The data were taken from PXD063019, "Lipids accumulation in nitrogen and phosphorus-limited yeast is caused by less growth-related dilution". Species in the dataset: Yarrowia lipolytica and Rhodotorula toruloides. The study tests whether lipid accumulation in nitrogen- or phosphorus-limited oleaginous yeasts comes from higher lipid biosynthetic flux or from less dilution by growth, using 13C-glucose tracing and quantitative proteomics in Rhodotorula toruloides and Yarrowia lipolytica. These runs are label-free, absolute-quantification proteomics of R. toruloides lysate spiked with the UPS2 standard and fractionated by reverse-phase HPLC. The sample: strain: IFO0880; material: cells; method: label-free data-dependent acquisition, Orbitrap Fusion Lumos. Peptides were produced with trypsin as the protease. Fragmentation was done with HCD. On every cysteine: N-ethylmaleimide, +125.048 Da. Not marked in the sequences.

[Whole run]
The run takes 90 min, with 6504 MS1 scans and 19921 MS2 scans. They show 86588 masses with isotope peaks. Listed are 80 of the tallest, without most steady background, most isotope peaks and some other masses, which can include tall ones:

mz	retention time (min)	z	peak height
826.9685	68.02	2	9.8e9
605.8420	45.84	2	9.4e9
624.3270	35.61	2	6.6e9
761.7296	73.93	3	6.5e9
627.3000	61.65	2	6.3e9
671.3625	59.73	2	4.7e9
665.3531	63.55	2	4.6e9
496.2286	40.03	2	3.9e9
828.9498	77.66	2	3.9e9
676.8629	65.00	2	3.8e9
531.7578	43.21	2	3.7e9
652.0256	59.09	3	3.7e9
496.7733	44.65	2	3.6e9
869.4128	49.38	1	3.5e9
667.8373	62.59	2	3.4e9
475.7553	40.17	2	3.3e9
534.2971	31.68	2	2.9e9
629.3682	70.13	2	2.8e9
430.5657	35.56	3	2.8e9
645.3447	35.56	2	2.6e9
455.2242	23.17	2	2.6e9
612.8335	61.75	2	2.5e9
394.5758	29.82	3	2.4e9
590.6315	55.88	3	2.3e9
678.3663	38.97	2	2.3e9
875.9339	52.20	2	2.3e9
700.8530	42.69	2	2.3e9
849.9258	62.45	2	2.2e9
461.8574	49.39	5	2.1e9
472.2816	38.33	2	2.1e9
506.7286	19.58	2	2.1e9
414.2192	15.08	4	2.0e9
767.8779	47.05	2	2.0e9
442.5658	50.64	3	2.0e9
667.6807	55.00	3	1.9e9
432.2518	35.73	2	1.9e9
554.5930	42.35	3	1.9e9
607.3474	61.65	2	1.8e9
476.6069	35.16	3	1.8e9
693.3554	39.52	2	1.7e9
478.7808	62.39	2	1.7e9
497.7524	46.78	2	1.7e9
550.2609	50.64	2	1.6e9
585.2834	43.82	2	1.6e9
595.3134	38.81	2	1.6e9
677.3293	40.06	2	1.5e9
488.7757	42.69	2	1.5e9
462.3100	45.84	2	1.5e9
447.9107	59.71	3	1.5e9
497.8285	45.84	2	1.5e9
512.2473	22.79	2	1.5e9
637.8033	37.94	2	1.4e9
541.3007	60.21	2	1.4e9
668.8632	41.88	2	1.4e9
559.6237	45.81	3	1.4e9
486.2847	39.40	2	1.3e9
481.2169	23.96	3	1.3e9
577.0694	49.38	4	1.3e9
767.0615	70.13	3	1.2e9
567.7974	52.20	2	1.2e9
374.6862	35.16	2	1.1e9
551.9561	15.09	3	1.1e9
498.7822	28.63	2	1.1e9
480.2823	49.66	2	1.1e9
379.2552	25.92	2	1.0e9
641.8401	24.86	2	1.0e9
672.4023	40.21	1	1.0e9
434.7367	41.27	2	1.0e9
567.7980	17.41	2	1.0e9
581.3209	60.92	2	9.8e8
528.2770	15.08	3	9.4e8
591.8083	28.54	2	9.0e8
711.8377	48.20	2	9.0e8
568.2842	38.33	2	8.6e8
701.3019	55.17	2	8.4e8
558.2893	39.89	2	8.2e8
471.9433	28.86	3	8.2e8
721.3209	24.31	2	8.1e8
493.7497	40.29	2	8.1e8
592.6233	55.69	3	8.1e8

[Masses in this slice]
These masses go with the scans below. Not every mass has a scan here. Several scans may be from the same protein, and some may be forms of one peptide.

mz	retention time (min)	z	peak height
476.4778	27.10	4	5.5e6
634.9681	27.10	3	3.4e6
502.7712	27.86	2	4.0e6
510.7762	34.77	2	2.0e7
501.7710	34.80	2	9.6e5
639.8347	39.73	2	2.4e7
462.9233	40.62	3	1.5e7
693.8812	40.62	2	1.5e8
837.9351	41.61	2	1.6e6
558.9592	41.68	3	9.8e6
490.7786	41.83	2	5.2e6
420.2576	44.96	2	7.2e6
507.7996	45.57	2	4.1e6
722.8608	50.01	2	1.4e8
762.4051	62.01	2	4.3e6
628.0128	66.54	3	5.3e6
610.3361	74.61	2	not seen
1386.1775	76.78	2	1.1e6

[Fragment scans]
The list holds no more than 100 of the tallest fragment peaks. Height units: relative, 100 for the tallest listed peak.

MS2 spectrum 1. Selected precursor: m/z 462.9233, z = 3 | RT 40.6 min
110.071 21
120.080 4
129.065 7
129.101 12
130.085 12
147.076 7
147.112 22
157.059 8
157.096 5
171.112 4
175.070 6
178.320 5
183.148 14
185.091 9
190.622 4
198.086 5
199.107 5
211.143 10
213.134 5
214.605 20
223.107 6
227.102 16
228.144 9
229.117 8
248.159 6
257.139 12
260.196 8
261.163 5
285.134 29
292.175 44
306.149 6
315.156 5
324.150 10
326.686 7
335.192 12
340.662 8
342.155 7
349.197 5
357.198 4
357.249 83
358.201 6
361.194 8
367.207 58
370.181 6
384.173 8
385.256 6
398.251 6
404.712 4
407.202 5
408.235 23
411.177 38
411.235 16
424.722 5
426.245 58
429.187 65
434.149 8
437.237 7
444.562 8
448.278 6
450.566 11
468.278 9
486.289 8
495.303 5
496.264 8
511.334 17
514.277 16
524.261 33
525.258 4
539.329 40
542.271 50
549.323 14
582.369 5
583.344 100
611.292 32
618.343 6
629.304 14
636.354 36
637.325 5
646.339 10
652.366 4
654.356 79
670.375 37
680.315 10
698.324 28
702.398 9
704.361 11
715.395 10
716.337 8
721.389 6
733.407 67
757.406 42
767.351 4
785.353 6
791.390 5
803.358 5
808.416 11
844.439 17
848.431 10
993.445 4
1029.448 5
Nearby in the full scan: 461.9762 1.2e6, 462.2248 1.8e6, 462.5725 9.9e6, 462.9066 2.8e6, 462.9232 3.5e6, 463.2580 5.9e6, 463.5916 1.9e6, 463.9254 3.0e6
Peaks accounted for: 147.11: y1 +K; 248.16: y2 +T; 335.19: y3 +S; 448.28: y4 +L; 549.32: y5 +T; 636.35: y6 +S; 733.41: y7 +P; 367.21: y7²⁺; 848.43: y8 +D; 424.72: y8²⁺; 228.14: b2 +RA; 426.25: b4 +PT; 539.33: b5 +L; 654.36: b6 +D; 129.10: y1-H2O; 130.09: y1-NH3; 618.34: y6-H2O; 715.40: y7-H2O; 358.20: y7-H2O²⁺; 408.24: b4-H2O; 261.16: b5-H2O²⁺; 637.33: b6-NH3; 398.25: a4; 511.33: a5
Best match: RAPTLDPSTLSTK
Confidence: 99%
Next best: nothing close
Source protein: NAD(P)-binding domain-containing protein (FGENESH: predicted gene_3.93, A0A0K3CF23)
Apparently also in the isolation window: HFGSLSSSPEPIK (3+), giving 260.20: y2; 285.13: b2; 342.16: b3; 357.25: y3; 429.19: b4; 486.29: y4; 542.27: b5; 583.34: y5; 629.30: b6; 670.38: y6; 716.34: b7; 757.41: y7; 844.44: y8

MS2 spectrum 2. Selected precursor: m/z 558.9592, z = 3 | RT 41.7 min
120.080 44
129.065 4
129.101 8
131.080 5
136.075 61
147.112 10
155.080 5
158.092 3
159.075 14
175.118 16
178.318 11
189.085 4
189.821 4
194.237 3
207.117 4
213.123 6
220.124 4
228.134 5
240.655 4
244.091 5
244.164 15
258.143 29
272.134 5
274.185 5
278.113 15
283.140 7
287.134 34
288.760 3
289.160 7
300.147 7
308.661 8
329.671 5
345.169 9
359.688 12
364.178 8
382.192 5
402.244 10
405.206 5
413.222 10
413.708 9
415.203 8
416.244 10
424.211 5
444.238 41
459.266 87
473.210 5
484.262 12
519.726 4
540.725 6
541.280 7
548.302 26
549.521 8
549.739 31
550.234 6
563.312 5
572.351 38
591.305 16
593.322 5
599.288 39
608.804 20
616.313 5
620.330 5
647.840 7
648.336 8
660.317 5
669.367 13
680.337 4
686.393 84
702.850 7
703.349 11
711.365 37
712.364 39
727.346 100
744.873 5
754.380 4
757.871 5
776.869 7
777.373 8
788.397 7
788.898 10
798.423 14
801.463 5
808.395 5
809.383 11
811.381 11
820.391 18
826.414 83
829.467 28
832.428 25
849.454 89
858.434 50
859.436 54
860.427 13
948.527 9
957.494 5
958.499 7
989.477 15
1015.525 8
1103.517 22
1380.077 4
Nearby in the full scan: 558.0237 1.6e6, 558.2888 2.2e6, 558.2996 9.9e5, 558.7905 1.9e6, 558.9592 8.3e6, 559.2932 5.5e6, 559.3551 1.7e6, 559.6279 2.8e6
Peaks accounted for: 175.12: y1 +R; 289.16: y2 +N; 402.24: y3 +I; 459.27: y4 +G; 572.35: y5 +L; 686.39: y6 +N; 849.45: y7 +Y; 948.53: y8 +V; 413.22: b3 +RQQ; 207.12: b3²⁺; 484.26: b4 +A; 599.29: b5 +D; 300.15: b5²⁺; 727.35: b6 +Q; 364.18: b6²⁺; 826.41: b7 +V; 413.71: b7²⁺; 989.48: b8 +Y; 1103.52: b9 +N; 608.80: b10²⁺ +L; 158.09: y1-NH3; 272.13: y2-NH3; 669.37: y6-NH3; 832.43: y7-NH3; 808.40: b7-H2O; 809.38: b7-NH3; 798.42: a7; 228.13: int QV; 244.09: int DQ; 278.11: int YN; 136.08: immonium Y
Best match: RQQADQVYNLGINR
Confidence: 99%
Next best: nothing close
Source protein: BY PROTMAP: gi|472581879|gb|EMS19594.1| checkpoint serine/threonine-protein kinase [Rhodosporidium toruloides NP11] gi|647402867|emb|CDR49069.1| RHTO0S22e02476g1_1 [Rhodosporidium toruloides] (FGENESH: predicted gene_15.116, A0A0K3CMT0)
Apparently also in the isolation window: TGVFYGGTSVK (2+), giving 147.11: y1; 159.08: b2; 258.14: b3; 548.30: y6; 711.37: y7; 858.43: y8

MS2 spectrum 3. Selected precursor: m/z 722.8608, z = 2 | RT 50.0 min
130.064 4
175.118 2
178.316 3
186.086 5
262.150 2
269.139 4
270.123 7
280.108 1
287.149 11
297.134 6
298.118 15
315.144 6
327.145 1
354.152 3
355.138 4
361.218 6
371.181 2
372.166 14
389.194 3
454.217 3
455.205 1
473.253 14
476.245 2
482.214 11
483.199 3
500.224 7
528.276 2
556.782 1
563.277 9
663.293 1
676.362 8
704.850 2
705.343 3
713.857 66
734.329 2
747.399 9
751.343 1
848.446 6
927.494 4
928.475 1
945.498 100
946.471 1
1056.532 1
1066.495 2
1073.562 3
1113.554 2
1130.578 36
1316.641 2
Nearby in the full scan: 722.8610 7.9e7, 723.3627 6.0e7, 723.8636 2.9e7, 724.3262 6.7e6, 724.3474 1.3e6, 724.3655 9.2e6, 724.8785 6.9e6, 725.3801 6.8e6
Peaks accounted for: 175.12: y1 +R; 262.15: y2 +S; 361.22: y3 +V; 476.25: y4 +D; 563.28: y5 +S; 676.36: y6 +L; 747.40: y7 +A; 848.45: y8 +T; 945.50: y9 +P; 473.25: y9²⁺; 1073.56: y10 +Q; 1130.58: y11 +G; 315.14: b2 +QW; 372.17: b3 +G; 500.22: b4 +Q; 927.49: y9-H2O; 928.48: y9-NH3; 1056.53: y10-NH3; 528.28: y10-H2O²⁺; 1113.55: y11-NH3; 556.78: y11-H2O²⁺; 297.13: b2-H2O; 298.12: b2-NH3; 354.15: b3-H2O; 355.14: b3-NH3; 482.21: b4-H2O; 483.20: b4-NH3; 751.34: b7-H2O; 1066.50: b10-H2O; 287.15: a2; 713.86: p-H2O²⁺; 186.09: int GQ
Best match: QWGQPTALSDVSR
Confidence: 99%
Next best: nothing close
Source protein: RHTO0S15e04522g1_1 (RHTO0S_15e04522g, A0A061BDE3)

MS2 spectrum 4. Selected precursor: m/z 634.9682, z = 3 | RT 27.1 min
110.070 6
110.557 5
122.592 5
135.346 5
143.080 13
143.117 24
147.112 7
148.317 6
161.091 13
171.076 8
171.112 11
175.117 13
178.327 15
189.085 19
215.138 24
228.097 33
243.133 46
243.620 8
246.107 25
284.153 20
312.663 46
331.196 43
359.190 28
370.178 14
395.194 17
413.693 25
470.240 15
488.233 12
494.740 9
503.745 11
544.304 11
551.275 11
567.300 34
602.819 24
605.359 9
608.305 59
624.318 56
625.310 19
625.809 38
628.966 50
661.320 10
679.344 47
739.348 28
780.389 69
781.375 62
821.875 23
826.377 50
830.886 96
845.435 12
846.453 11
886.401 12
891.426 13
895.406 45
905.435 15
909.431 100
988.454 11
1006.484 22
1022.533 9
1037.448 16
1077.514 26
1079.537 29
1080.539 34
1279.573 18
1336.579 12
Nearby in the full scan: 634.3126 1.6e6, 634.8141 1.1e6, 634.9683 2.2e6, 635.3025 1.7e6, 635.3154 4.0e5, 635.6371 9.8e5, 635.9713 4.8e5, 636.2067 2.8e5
Peaks accounted for: 175.12: y1 +R; 470.24: y4 +SAH; 567.30: y5 +P; 284.15: y5²⁺; 624.32: y6 +G; 312.66: y6²⁺; 739.35: y7 +D; 370.18: y7²⁺; 826.38: y8 +S; 413.69: y8²⁺; 830.89: y15²⁺; 895.41: y16²⁺ +E; 243.13: b2 +LE; 905.44: b7; 1006.48: b8 +T; 503.75: b8²⁺; 1077.51: b9 +A; 1279.57: b11 +SD; 1336.58: b12 +G; 821.88: y15-H2O²⁺; 886.40: y16-H2O²⁺; 494.74: b8-H2O²⁺; 215.14: a2; 628.97: p-H2O³⁺; 110.07: immonium H
Best match: LEVYRDETASDGPSAHR
Confidence: 99%
Next best: nothing close
Source protein: BY PROTMAP: gi|472581879|gb|EMS19594.1| checkpoint serine/threonine-protein kinase [Rhodosporidium toruloides NP11] gi|647402867|emb|CDR49069.1| RHTO0S22e02476g1_1 [Rhodosporidium toruloides] (FGENESH: predicted gene_15.116, A0A0K3CMT0)

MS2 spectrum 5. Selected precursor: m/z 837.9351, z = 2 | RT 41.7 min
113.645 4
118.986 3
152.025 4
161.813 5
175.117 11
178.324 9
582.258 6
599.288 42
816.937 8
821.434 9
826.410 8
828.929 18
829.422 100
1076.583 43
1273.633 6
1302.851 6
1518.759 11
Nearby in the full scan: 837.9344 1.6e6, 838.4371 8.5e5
The same neutral mass as scan 2, at another charge and at about the same time. Shared peaks include scan 2's b5, b7 and y1.
Peaks accounted for: 175.12: y1 +R; 1076.58: y9; 1518.76: y13; 599.29: b5; 826.41: b7 +QV; 1273.63: b11; 582.26: b5-NH3; 828.93: p-H2O²⁺; 829.42: p-NH3²⁺
Best match: RQQADQVYNLGINR
Confidence: 90%
Next best: nothing close
Source protein: BY PROTMAP: gi|472581879|gb|EMS19594.1| checkpoint serine/threonine-protein kinase [Rhodosporidium toruloides NP11] gi|647402867|emb|CDR49069.1| RHTO0S22e02476g1_1 [Rhodosporidium toruloides] (FGENESH: predicted gene_15.116, A0A0K3CMT0)

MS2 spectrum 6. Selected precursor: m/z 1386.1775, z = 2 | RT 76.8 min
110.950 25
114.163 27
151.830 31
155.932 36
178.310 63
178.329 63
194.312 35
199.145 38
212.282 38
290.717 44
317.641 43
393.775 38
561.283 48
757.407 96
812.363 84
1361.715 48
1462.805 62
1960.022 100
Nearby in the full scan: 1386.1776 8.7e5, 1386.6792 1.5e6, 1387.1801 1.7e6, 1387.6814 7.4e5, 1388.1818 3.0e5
Peaks accounted for: 561.28: y5; 757.41: y7 +PV; 1361.72: y13; 1960.02: y20; 812.36: b11
Best match: GGAAGGGQAGQPNGASATISLGSFPVGMPTR
Confidence: 60%
Next best: nothing close
Source protein: Stress response protein NST1 (FGENESH: predicted gene_13.259, A0A0K3CNL1), if the peptide is right

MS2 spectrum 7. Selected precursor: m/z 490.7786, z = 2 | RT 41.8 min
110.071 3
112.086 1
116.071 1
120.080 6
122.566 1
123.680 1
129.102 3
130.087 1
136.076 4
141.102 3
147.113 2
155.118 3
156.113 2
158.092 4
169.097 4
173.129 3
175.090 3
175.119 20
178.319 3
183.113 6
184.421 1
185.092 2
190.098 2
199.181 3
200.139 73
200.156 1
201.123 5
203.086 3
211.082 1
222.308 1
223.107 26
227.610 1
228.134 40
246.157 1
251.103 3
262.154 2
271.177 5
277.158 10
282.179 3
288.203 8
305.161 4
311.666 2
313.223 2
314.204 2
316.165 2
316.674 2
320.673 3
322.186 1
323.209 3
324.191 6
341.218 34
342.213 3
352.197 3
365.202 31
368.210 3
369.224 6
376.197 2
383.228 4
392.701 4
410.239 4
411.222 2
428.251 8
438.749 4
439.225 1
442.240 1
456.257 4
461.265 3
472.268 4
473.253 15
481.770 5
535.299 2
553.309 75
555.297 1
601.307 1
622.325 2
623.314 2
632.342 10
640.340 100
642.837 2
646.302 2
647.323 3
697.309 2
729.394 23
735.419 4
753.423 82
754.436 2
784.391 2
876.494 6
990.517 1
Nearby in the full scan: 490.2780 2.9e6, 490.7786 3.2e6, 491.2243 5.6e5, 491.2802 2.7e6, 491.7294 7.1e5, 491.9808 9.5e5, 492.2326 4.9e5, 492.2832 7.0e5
Peaks accounted for: 175.12: y1 +R; 369.22: y3 +PP; 456.26: y4 +S; 553.31: y5 +P; 277.16: y5²⁺; 640.34: y6 +S; 320.67: y6²⁺; 753.42: y7 +L; 228.13: b2 +NL; 341.22: b3 +L; 428.25: b4 +S; 158.09: y1-NH3; 352.20: y3-NH3; 439.23: y4-NH3; 535.30: y5-H2O; 622.33: y6-H2O; 623.31: y6-NH3; 311.67: y6-H2O²⁺; 735.42: y7-H2O; 368.21: y7-H2O²⁺; 323.21: b3-H2O; 324.19: b3-NH3; 410.24: b4-H2O; 411.22: b4-NH3; 200.14: a2; 313.22: a3; 481.77: p-H2O²⁺; 173.13: int LS-CO; 183.11: int LS-H2O; 185.09: int SP; 201.12: int LS; 112.09: immonium R-NH3
Best match: NLLSPSPPR
Confidence: 99%
Next best: nothing close
Source protein: BY PROTMAP: gi|472581879|gb|EMS19594.1| checkpoint serine/threonine-protein kinase [Rhodosporidium toruloides NP11] gi|647402867|emb|CDR49069.1| RHTO0S22e02476g1_1 [Rhodosporidium toruloides] (FGENESH: predicted gene_15.116, A0A0K3CMT0)

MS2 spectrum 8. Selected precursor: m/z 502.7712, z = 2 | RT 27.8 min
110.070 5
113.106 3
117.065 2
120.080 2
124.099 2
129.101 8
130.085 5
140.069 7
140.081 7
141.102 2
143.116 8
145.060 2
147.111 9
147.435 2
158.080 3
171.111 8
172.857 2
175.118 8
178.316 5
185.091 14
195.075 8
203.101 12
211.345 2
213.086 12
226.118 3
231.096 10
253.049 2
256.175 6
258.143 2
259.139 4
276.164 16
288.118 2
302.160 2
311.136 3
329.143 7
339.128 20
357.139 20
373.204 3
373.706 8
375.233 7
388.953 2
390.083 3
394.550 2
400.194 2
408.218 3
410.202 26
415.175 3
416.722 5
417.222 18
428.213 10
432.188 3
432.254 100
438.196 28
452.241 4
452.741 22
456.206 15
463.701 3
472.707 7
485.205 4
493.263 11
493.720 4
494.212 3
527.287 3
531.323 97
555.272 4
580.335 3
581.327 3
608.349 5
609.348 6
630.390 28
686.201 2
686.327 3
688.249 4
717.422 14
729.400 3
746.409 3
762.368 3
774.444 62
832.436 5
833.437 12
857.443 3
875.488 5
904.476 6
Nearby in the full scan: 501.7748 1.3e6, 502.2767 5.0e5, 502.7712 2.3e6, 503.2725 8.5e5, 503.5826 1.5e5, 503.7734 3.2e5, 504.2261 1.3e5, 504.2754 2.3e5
Peaks accounted for: 175.12: y1 +R; 276.16: y2 +T; 375.23: y3 +V; 432.25: y4 +G; 531.32: y5 +V; 630.39: y6 +V; 717.42: y7 +S; 774.44: y8 +G; 875.49: y9 +T; 231.10: b2 +ET; 288.12: b3 +G; 259.14: y2-NH3; 213.09: b2-H2O; 357.14: b4-H2O; 456.21: b5-H2O; 555.27: b6-H2O; 203.10: a2; 117.07: int GS-CO; 145.06: int GS; 258.14: int GVT
Best match: ETGSVVGVTR
Confidence: 99%
Next best: nothing close
Source protein: BY PROTMAP: gi|472585244|gb|EMS22810.1| peptidase cysteine/serine, trypsin-like protein [Rhodosporidium toruloides NP11] gi|647399986|emb|CDR45032.1| RHTO0S10e04324g1_1 [Rhodosporidium toruloides] (FGENESH: predicted gene_6.228, A0A0K3CG03)

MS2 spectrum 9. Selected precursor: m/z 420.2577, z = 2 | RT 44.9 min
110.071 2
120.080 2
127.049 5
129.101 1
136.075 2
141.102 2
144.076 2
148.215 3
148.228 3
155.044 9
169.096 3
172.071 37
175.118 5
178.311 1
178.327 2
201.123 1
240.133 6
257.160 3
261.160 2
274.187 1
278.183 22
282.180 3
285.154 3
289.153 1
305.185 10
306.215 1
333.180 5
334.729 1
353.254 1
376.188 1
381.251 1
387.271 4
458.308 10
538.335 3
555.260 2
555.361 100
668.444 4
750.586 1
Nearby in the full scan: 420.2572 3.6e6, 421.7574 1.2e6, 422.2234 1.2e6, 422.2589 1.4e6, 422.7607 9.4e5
Peaks accounted for: 175.12: y1 +R; 274.19: y2 +V; 387.27: y3 +L; 458.31: y4 +A; 555.36: y5 +P; 278.18: y5²⁺; 668.44: y6 +I; 334.73: y6²⁺; 172.07: b2 +GN; 285.15: b3 +I; 538.34: y5-NH3; 155.04: b2-NH3; 144.08: a2; 257.16: a3; 141.10: int PA-CO; 169.10: int PA; 282.18: int IPA; 381.25: int PALV
Best match: GNIPALVR
Confidence: 99%
Next best: nothing close
Source protein: BY PROTMAP: gi|342319758|gb|EGU11705.1| putative Importin-alpha export receptor [Rhodotorula glutinis ATCC 204091] (FGENESH: predicted gene_6.484, A0A0K3CKF9)

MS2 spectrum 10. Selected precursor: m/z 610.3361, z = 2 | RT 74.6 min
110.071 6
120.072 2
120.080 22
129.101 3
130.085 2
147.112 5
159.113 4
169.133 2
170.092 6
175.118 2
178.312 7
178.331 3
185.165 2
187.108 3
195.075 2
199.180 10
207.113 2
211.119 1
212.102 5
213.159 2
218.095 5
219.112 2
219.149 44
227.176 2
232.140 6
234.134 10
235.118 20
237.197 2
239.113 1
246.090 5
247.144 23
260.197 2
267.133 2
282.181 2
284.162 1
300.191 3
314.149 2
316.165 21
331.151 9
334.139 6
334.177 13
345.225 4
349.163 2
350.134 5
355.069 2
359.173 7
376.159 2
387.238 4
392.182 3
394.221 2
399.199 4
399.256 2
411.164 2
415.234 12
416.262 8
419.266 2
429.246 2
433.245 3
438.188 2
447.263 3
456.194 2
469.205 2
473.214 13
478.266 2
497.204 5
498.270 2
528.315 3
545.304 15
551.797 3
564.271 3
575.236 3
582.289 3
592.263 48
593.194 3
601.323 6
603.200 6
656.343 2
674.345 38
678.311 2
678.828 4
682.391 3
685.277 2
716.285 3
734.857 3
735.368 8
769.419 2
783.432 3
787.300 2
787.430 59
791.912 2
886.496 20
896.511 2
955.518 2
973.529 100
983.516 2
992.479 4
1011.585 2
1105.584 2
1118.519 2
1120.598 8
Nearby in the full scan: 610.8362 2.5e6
Peaks accounted for: 175.12: y1 +R; 232.14: y2 +G; 345.23: y3 +I; 416.26: y4 +A; 545.30: y5 +E; 674.35: y6 +E; 787.43: y7 +L; 394.22: y7²⁺; 886.50: y8 +V; 973.53: y9 +S; 1120.60: y10 +F; 247.14: b2 +VF; 334.18: b3 +S; 433.25: b4 +V; 769.42: y7-H2O; 955.52: y9-H2O; 478.27: y9-H2O²⁺; 551.80: y10-H2O²⁺; 316.17: b3-H2O; 415.23: b4-H2O; 528.32: b5-H2O; 219.15: a2; 159.11: int SV-CO; 185.17: int VL-CO; 187.11: int SV; 213.16: int VL; 282.18: int SVL-H2O; 300.19: int SVL; 447.26: int FSVL; 120.08: immonium F
Best match: VFSVLEEAIGR
Confidence: 99%
Next best: nothing close
Source protein: Conserved oligomeric Golgi complex subunit 7 (RHTO0S_17e01442g, A0A061BMN0)

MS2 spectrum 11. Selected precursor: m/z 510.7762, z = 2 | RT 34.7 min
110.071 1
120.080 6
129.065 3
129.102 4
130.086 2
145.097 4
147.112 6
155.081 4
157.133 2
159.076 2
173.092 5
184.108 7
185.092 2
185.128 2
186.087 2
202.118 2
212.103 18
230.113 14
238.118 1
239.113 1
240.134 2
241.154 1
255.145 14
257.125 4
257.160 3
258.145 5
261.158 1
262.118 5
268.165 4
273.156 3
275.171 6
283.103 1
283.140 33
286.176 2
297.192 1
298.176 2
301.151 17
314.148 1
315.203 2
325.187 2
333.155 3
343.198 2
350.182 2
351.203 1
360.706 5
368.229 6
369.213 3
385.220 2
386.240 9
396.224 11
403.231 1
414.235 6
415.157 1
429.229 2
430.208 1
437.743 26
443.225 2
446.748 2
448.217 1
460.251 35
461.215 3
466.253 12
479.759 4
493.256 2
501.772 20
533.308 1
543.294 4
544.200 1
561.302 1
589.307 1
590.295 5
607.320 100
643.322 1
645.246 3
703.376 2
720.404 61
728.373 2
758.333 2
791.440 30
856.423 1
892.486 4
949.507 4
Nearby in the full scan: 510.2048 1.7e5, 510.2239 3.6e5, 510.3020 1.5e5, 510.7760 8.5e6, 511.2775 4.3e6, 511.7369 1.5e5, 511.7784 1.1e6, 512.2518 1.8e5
Peaks accounted for: 147.11: y1 +K; 275.17: y2 +Q; 403.23: y3 +Q; 460.25: y4 +G; 607.32: y5 +F; 720.40: y6 +I; 360.71: y6²⁺; 791.44: y7 +A; 396.22: y7²⁺; 892.49: y8 +T; 446.75: y8²⁺; 949.51: y9 +G; 129.07: b2 +AG; 230.11: b3 +T; 301.15: b4 +A; 414.24: b5 +I; 561.30: b6 +F; 129.10: y1-H2O; 130.09: y1-NH3; 257.16: y2-H2O; 258.15: y2-NH3; 385.22: y3-H2O; 443.23: y4-NH3; 590.30: y5-NH3; 703.38: y6-NH3; 437.74: y8-H2O²⁺; 466.25: y9-H2O²⁺; 212.10: b3-H2O; 283.14: b4-H2O; 543.29: b6-H2O; 728.37: b8-H2O; 856.42: b9-H2O; 202.12: a3; 273.16: a4; 386.24: a5; 533.31: a6; 501.77: p-H2O²⁺; 145.10: int TA-CO; 155.08: int TA-H2O; 157.13: int AI-CO; 159.08: int GT; 173.09: int TA; 185.13: int AI; 186.09: int GQ; 257.13: int QQ; 261.16: int IF; 268.17: int TAI-H2O; 286.18: int TAI; 314.15: int GQQ; 333.16: int FGQ; 343.20: int GTAI; 461.22: int FGQQ; 120.08: immonium F
Best match: AGTAIFGQQK
Confidence: 99%
Next best: nothing close
Source protein: RHTO0S05e04104g1_1 (RHTO0S_05e04104g, A0A061ASH1)

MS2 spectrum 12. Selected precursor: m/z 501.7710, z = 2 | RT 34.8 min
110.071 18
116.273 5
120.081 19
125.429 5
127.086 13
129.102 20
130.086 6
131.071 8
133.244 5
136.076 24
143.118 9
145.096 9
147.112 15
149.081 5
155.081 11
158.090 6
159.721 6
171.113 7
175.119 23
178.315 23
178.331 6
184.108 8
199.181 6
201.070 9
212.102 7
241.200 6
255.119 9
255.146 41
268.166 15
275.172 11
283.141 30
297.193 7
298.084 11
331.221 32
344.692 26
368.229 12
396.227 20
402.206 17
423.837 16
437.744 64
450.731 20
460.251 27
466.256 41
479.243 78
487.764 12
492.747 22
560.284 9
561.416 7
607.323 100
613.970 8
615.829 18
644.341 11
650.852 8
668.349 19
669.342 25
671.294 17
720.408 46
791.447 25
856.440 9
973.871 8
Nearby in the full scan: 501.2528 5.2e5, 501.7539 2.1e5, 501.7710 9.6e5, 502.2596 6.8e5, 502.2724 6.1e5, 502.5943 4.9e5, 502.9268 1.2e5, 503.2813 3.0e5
Relative to scan 11, the neutral mass is about 18.01 Da lighter. Shared peaks include scan 11's y1, y2, y4, y5, y6 and y7. Shifted by that mass, divided by the ion's charge: that scan's b3 to 212.10, b4 to 283.14, b5 to 396.23, y8²⁺ to 437.74.
Peaks accounted for: 147.11: y1 +K; 275.17: y2 +Q; 460.25: y4 +GQ; 607.32: y5 +F; 720.41: y6 +I; 791.45: y7 +A; 437.74: y8²⁺ +T[-18.0106]; 466.26: y9²⁺ +G; 212.10: b3 +AGT[-18.0106]; 283.14: b4 +A; 396.23: b5 +I; 856.44: b9; 129.10: y1-H2O; 130.09: y1-NH3; 184.11: a3; 255.15: a4; 368.23: a5; 268.17: int T[-18.0106]AI; 120.08: immonium F
Best match: AGT[-18.0106]AIFGQQK
Confidence: 90%
Next best: nothing close
Source protein: RHTO0S05e04104g1_1 (RHTO0S_05e04104g, A0A061ASH1)

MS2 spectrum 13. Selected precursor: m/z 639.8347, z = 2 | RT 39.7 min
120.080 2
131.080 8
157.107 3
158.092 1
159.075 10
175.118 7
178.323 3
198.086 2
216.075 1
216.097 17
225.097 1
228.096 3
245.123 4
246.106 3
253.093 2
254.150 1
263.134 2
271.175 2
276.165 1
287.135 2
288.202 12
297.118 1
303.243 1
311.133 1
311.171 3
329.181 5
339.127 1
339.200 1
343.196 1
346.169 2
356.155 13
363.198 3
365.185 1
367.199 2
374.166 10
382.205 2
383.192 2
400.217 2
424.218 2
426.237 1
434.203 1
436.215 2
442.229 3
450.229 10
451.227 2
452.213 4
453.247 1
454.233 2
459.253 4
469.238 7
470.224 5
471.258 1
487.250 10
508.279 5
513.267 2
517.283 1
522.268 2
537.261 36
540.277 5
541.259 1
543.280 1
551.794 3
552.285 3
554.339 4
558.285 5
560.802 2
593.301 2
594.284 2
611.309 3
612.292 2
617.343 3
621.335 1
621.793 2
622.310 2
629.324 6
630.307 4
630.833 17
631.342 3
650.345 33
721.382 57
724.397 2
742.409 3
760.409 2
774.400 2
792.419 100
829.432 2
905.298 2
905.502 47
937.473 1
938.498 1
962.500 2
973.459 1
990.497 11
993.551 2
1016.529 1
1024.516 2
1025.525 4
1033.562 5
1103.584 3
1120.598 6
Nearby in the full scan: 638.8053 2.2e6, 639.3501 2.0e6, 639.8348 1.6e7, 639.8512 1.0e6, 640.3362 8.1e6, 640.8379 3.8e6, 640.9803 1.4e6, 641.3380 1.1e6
Peaks accounted for: 175.12: y1 +R; 276.17: y2 +T; 363.20: y3 +S; 450.23: y4 +S; 537.26: y5 +S; 650.35: y6 +L; 721.38: y7 +A; 792.42: y8 +A; 905.50: y9 +L; 1033.56: y10 +Q; 517.28: y10²⁺; 1120.60: y11 +S; 560.80: y11²⁺; 159.08: b2 +SA; 246.11: b3 +S; 374.17: b4 +Q; 487.25: b5 +L; 558.29: b6 +A; 629.32: b7 +A; 742.41: b8 +L; 829.43: b9 +S; 157.11: y1-H2O; 158.09: y1-NH3; 346.17: y3-NH3; 774.40: y8-H2O; 1016.53: y10-NH3; 508.28: y10-H2O²⁺; 551.79: y11-H2O²⁺; 552.29: y11-NH3²⁺; 228.10: b3-H2O; 356.16: b4-H2O; 469.24: b5-H2O; 470.22: b5-NH3; 540.28: b6-H2O; 541.26: b6-NH3; 611.31: b7-H2O; 612.29: b7-NH3; 724.40: b8-H2O; 131.08: a2; 459.25: a5; 630.83: p-H2O²⁺; 198.09: int SQ-H2O; 216.10: int SQ; 287.14: int ASQ; 311.17: int SQL-H2O; 329.18: int SQL; 343.20: int AALS; 400.22: int ASQL
Best match: SASQLAALSSSTR
Confidence: 99%
Next best: nothing close
Source protein: BY PROTMAP: gi|472581879|gb|EMS19594.1| checkpoint serine/threonine-protein kinase [Rhodosporidium toruloides NP11] gi|647402867|emb|CDR49069.1| RHTO0S22e02476g1_1 [Rhodosporidium toruloides] (FGENESH: predicted gene_15.116, A0A0K3CMT0)

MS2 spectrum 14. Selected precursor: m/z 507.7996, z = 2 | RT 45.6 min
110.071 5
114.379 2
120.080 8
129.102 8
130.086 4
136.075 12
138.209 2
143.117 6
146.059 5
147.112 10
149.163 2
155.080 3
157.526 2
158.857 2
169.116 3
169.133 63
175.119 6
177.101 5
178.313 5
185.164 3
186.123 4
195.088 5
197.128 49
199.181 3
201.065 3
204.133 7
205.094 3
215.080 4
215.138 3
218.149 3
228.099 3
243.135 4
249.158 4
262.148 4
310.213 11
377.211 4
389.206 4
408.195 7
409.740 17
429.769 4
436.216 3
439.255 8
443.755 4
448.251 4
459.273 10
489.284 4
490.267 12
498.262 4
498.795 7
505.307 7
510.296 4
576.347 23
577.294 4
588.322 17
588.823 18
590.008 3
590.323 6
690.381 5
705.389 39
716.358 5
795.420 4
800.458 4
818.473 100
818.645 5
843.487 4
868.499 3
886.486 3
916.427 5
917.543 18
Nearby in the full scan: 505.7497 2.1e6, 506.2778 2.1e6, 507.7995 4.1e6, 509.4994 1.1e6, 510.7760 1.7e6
Peaks accounted for: 147.11: y1 +K; 505.31: y4 +TTR; 576.35: y5 +A; 705.39: y6 +E; 818.47: y7 +L; 409.74: y7²⁺; 917.54: y8 +V; 459.27: y8²⁺; 197.13: b2 +PV; 310.21: b3 +L; 439.26: b4 +E; 510.30: b5 +A; 868.50: b8 +TTR; 129.10: y1-H2O; 130.09: y1-NH3; 800.46: y7-H2O; 169.13: a2; 498.80: p-H2O²⁺; 215.14: int LE-CO; 243.14: int LE
Best match: PVLEATTRK
Confidence: 99%
Next best: nothing close
Source protein: BY PROTMAP: gi|472581879|gb|EMS19594.1| checkpoint serine/threonine-protein kinase [Rhodosporidium toruloides NP11] gi|647402867|emb|CDR49069.1| RHTO0S22e02476g1_1 [Rhodosporidium toruloides] (FGENESH: predicted gene_15.116, A0A0K3CMT0)

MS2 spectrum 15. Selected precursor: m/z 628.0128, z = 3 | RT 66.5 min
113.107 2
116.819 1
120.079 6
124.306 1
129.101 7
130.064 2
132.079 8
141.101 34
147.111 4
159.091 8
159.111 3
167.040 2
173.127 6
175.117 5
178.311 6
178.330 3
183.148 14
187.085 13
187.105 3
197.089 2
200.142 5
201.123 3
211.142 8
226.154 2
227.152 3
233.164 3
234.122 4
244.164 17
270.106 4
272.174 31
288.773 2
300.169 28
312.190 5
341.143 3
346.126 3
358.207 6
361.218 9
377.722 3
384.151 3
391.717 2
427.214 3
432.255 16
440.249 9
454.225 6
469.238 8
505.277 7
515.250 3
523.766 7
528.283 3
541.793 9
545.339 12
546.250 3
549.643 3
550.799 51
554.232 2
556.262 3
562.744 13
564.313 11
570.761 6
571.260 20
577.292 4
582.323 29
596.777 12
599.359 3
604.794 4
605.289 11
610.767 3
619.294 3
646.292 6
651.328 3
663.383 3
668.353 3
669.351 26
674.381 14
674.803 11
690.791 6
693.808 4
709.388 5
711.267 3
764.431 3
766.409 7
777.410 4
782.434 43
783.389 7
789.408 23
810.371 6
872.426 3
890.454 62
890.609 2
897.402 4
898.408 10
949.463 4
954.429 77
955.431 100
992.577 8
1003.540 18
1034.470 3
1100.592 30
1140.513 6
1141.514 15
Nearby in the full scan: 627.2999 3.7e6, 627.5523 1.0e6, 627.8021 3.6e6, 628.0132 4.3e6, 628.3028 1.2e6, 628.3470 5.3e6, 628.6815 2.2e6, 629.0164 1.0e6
Peaks accounted for: 175.12: y1 +R; 361.22: y3 +SV; 432.26: y4 +A; 545.34: y5 +L; 674.38: y6 +E; 789.41: y7 +D; 890.45: y8 +T; 1003.54: y9 +I; 1100.59: y10 +P; 550.80: y10²⁺; 777.41: y15²⁺; 201.12: b2 +TV; 669.35: b7; 782.43: b8 +L; 440.25: b9²⁺ +P; 992.58: b10 +I; 541.79: y10-H2O²⁺; 312.19: b3-NH3; 764.43: b8-H2O; 173.13: a2; 270.11: int PDG; 341.14: int PDGA; 427.21: int PITD; 454.23: int PDGAL; 556.26: int PITDE
Best match: TVKPDGALPITDELASVR
Confidence: 99%
Next best: nothing close
Source protein: BY PROTMAP: gi|472581879|gb|EMS19594.1| checkpoint serine/threonine-protein kinase [Rhodosporidium toruloides NP11] gi|647402867|emb|CDR49069.1| RHTO0S22e02476g1_1 [Rhodosporidium toruloides] (FGENESH: predicted gene_15.116, A0A0K3CMT0)
Apparently also in the isolation window: LWGDNYFNPK (2+), giving 147.11: y1; 244.16: y2; 300.17: b2; 358.21: y3; 505.28: y4; 897.40: y7; 954.43: y8; 1140.51: y9

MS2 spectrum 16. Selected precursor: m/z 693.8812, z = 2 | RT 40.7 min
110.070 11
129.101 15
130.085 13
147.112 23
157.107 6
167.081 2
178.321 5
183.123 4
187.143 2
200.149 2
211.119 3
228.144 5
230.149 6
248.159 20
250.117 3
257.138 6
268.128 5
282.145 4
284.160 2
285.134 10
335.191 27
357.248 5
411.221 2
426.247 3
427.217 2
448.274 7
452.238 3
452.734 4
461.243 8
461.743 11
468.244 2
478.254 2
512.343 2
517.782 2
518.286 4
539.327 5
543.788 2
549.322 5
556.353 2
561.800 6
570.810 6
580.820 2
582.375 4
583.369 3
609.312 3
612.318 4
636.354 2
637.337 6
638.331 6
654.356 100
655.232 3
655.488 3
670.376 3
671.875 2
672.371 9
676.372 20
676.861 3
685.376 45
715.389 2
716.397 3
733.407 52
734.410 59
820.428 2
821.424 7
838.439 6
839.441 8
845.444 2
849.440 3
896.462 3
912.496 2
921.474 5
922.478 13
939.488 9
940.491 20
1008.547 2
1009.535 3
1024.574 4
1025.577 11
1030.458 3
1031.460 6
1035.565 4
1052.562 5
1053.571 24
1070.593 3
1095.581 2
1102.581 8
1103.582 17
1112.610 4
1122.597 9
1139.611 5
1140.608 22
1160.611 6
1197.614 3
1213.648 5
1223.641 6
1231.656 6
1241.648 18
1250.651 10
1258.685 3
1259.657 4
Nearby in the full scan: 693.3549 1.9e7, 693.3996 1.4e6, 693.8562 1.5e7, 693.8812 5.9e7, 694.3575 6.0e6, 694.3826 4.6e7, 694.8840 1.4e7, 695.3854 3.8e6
Same neutral mass as scan 1, in a different charge state and at about the same time. Recurring here: that scan's b6, y1, y2, y3, y4, y5, y6 and y7.
Peaks accounted for: 147.11: y1 +K; 248.16: y2 +T; 335.19: y3 +S; 448.27: y4 +L; 549.32: y5 +T; 636.35: y6 +S; 733.41: y7 +P; 228.14: b2 +RA; 426.25: b4 +PT; 539.33: b5 +L; 654.36: b6 +D; 838.44: b8 +PS; 939.49: b9 +T; 1052.56: b10 +L; 1139.61: b11 +S; 129.10: y1-H2O; 130.09: y1-NH3; 230.15: y2-H2O; 715.39: y7-H2O; 211.12: b2-NH3; 820.43: b8-H2O; 921.47: b9-H2O; 461.24: b9-H2O²⁺; 517.78: b10-H2O²⁺; 612.32: b12-NH3²⁺; 200.15: a2; 1024.57: a10; 685.38: p-NH3²⁺; 427.22: int PTLD
Best match: RAPTLDPSTLSTK
Confidence: 99%
Next best: nothing close
Source protein: NAD(P)-binding domain-containing protein (FGENESH: predicted gene_3.93, A0A0K3CF23)

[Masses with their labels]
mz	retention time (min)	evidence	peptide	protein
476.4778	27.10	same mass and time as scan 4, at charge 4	LEVYRDETASDGPSAHR	BY PROTMAP: gi|472581879|gb|EMS19594.1| checkpoint serine/threonine-protein kinase [Rhodosporidium toruloides NP11] gi|647402867|emb|CDR49069.1| RHTO0S22e02476g1_1 [Rhodosporidium toruloides] (A0A0K3CMT0)
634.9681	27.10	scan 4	LEVYRDETASDGPSAHR	BY PROTMAP: gi|472581879|gb|EMS19594.1| checkpoint serine/threonine-protein kinase [Rhodosporidium toruloides NP11] gi|647402867|emb|CDR49069.1| RHTO0S22e02476g1_1 [Rhodosporidium toruloides] (A0A0K3CMT0)
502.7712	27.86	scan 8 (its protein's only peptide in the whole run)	ETGSVVGVTR	BY PROTMAP: gi|472585244|gb|EMS22810.1| peptidase cysteine/serine, trypsin-like protein [Rhodosporidium toruloides NP11] gi|647399986|emb|CDR45032.1| RHTO0S10e04324g1_1 [Rhodosporidium toruloides] (A0A0K3CG03) (rests on one peptide)
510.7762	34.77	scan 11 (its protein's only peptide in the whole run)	AGTAIFGQQK	RHTO0S05e04104g1_1 (A0A061ASH1) (rests on one peptide)
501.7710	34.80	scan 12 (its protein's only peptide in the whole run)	AGT[-18.0106]AIFGQQK	RHTO0S05e04104g1_1 (A0A061ASH1) (rests on one peptide)
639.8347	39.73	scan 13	SASQLAALSSSTR	BY PROTMAP: gi|472581879|gb|EMS19594.1| checkpoint serine/threonine-protein kinase [Rhodosporidium toruloides NP11] gi|647402867|emb|CDR49069.1| RHTO0S22e02476g1_1 [Rhodosporidium toruloides] (A0A0K3CMT0)
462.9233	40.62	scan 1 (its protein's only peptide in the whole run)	RAPTLDPSTLSTK	NAD(P)-binding domain-containing protein (A0A0K3CF23) (rests on one peptide)
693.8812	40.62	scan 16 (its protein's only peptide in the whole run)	RAPTLDPSTLSTK	NAD(P)-binding domain-containing protein (A0A0K3CF23) (rests on one peptide)
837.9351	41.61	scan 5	RQQADQVYNLGINR	BY PROTMAP: gi|472581879|gb|EMS19594.1| checkpoint serine/threonine-protein kinase [Rhodosporidium toruloides NP11] gi|647402867|emb|CDR49069.1| RHTO0S22e02476g1_1 [Rhodosporidium toruloides] (A0A0K3CMT0)
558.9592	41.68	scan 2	RQQADQVYNLGINR	BY PROTMAP: gi|472581879|gb|EMS19594.1| checkpoint serine/threonine-protein kinase [Rhodosporidium toruloides NP11] gi|647402867|emb|CDR49069.1| RHTO0S22e02476g1_1 [Rhodosporidium toruloides] (A0A0K3CMT0)
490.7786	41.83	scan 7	NLLSPSPPR	BY PROTMAP: gi|472581879|gb|EMS19594.1| checkpoint serine/threonine-protein kinase [Rhodosporidium toruloides NP11] gi|647402867|emb|CDR49069.1| RHTO0S22e02476g1_1 [Rhodosporidium toruloides] (A0A0K3CMT0)
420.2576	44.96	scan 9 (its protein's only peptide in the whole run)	GNIPALVR	BY PROTMAP: gi|342319758|gb|EGU11705.1| putative Importin-alpha export receptor [Rhodotorula glutinis ATCC 204091] (A0A0K3CKF9) (rests on one peptide)
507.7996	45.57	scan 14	PVLEATTRK	BY PROTMAP: gi|472581879|gb|EMS19594.1| checkpoint serine/threonine-protein kinase [Rhodosporidium toruloides NP11] gi|647402867|emb|CDR49069.1| RHTO0S22e02476g1_1 [Rhodosporidium toruloides] (A0A0K3CMT0)
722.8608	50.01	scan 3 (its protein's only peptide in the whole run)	QWGQPTALSDVSR	RHTO0S15e04522g1_1 (A0A061BDE3) (rests on one peptide)
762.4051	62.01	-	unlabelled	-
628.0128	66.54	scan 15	TVKPDGALPITDELASVR	BY PROTMAP: gi|472581879|gb|EMS19594.1| checkpoint serine/threonine-protein kinase [Rhodosporidium toruloides NP11] gi|647402867|emb|CDR49069.1| RHTO0S22e02476g1_1 [Rhodosporidium toruloides] (A0A0K3CMT0)
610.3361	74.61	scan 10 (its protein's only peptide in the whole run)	VFSVLEEAIGR	Conserved oligomeric Golgi complex subunit 7 (A0A061BMN0) (rests on one peptide)
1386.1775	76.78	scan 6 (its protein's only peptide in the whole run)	GGAAGGGQAGQPNGASATISLGSFPVGMPTR (uncertain)	Stress response protein NST1 (A0A0K3CNL1), if the peptide is right (rests on one peptide)

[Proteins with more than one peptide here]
- Scans 2, 4, 5, 7, 13, 14 and 15: 6 peptides of BY PROTMAP: gi|472581879|gb|EMS19594.1| checkpoint serine/threonine-protein kinase [Rhodosporidium toruloides NP11] gi|647402867|emb|CDR49069.1| RHTO0S22e02476g1_1 [Rhodosporidium toruloides] (FGENESH: predicted gene_15.116, A0A0K3CMT0). These scans cover residues 38-50, 126-134, 194-207, 330-346, 584-592 and 1452-1469 of its 1501 residues.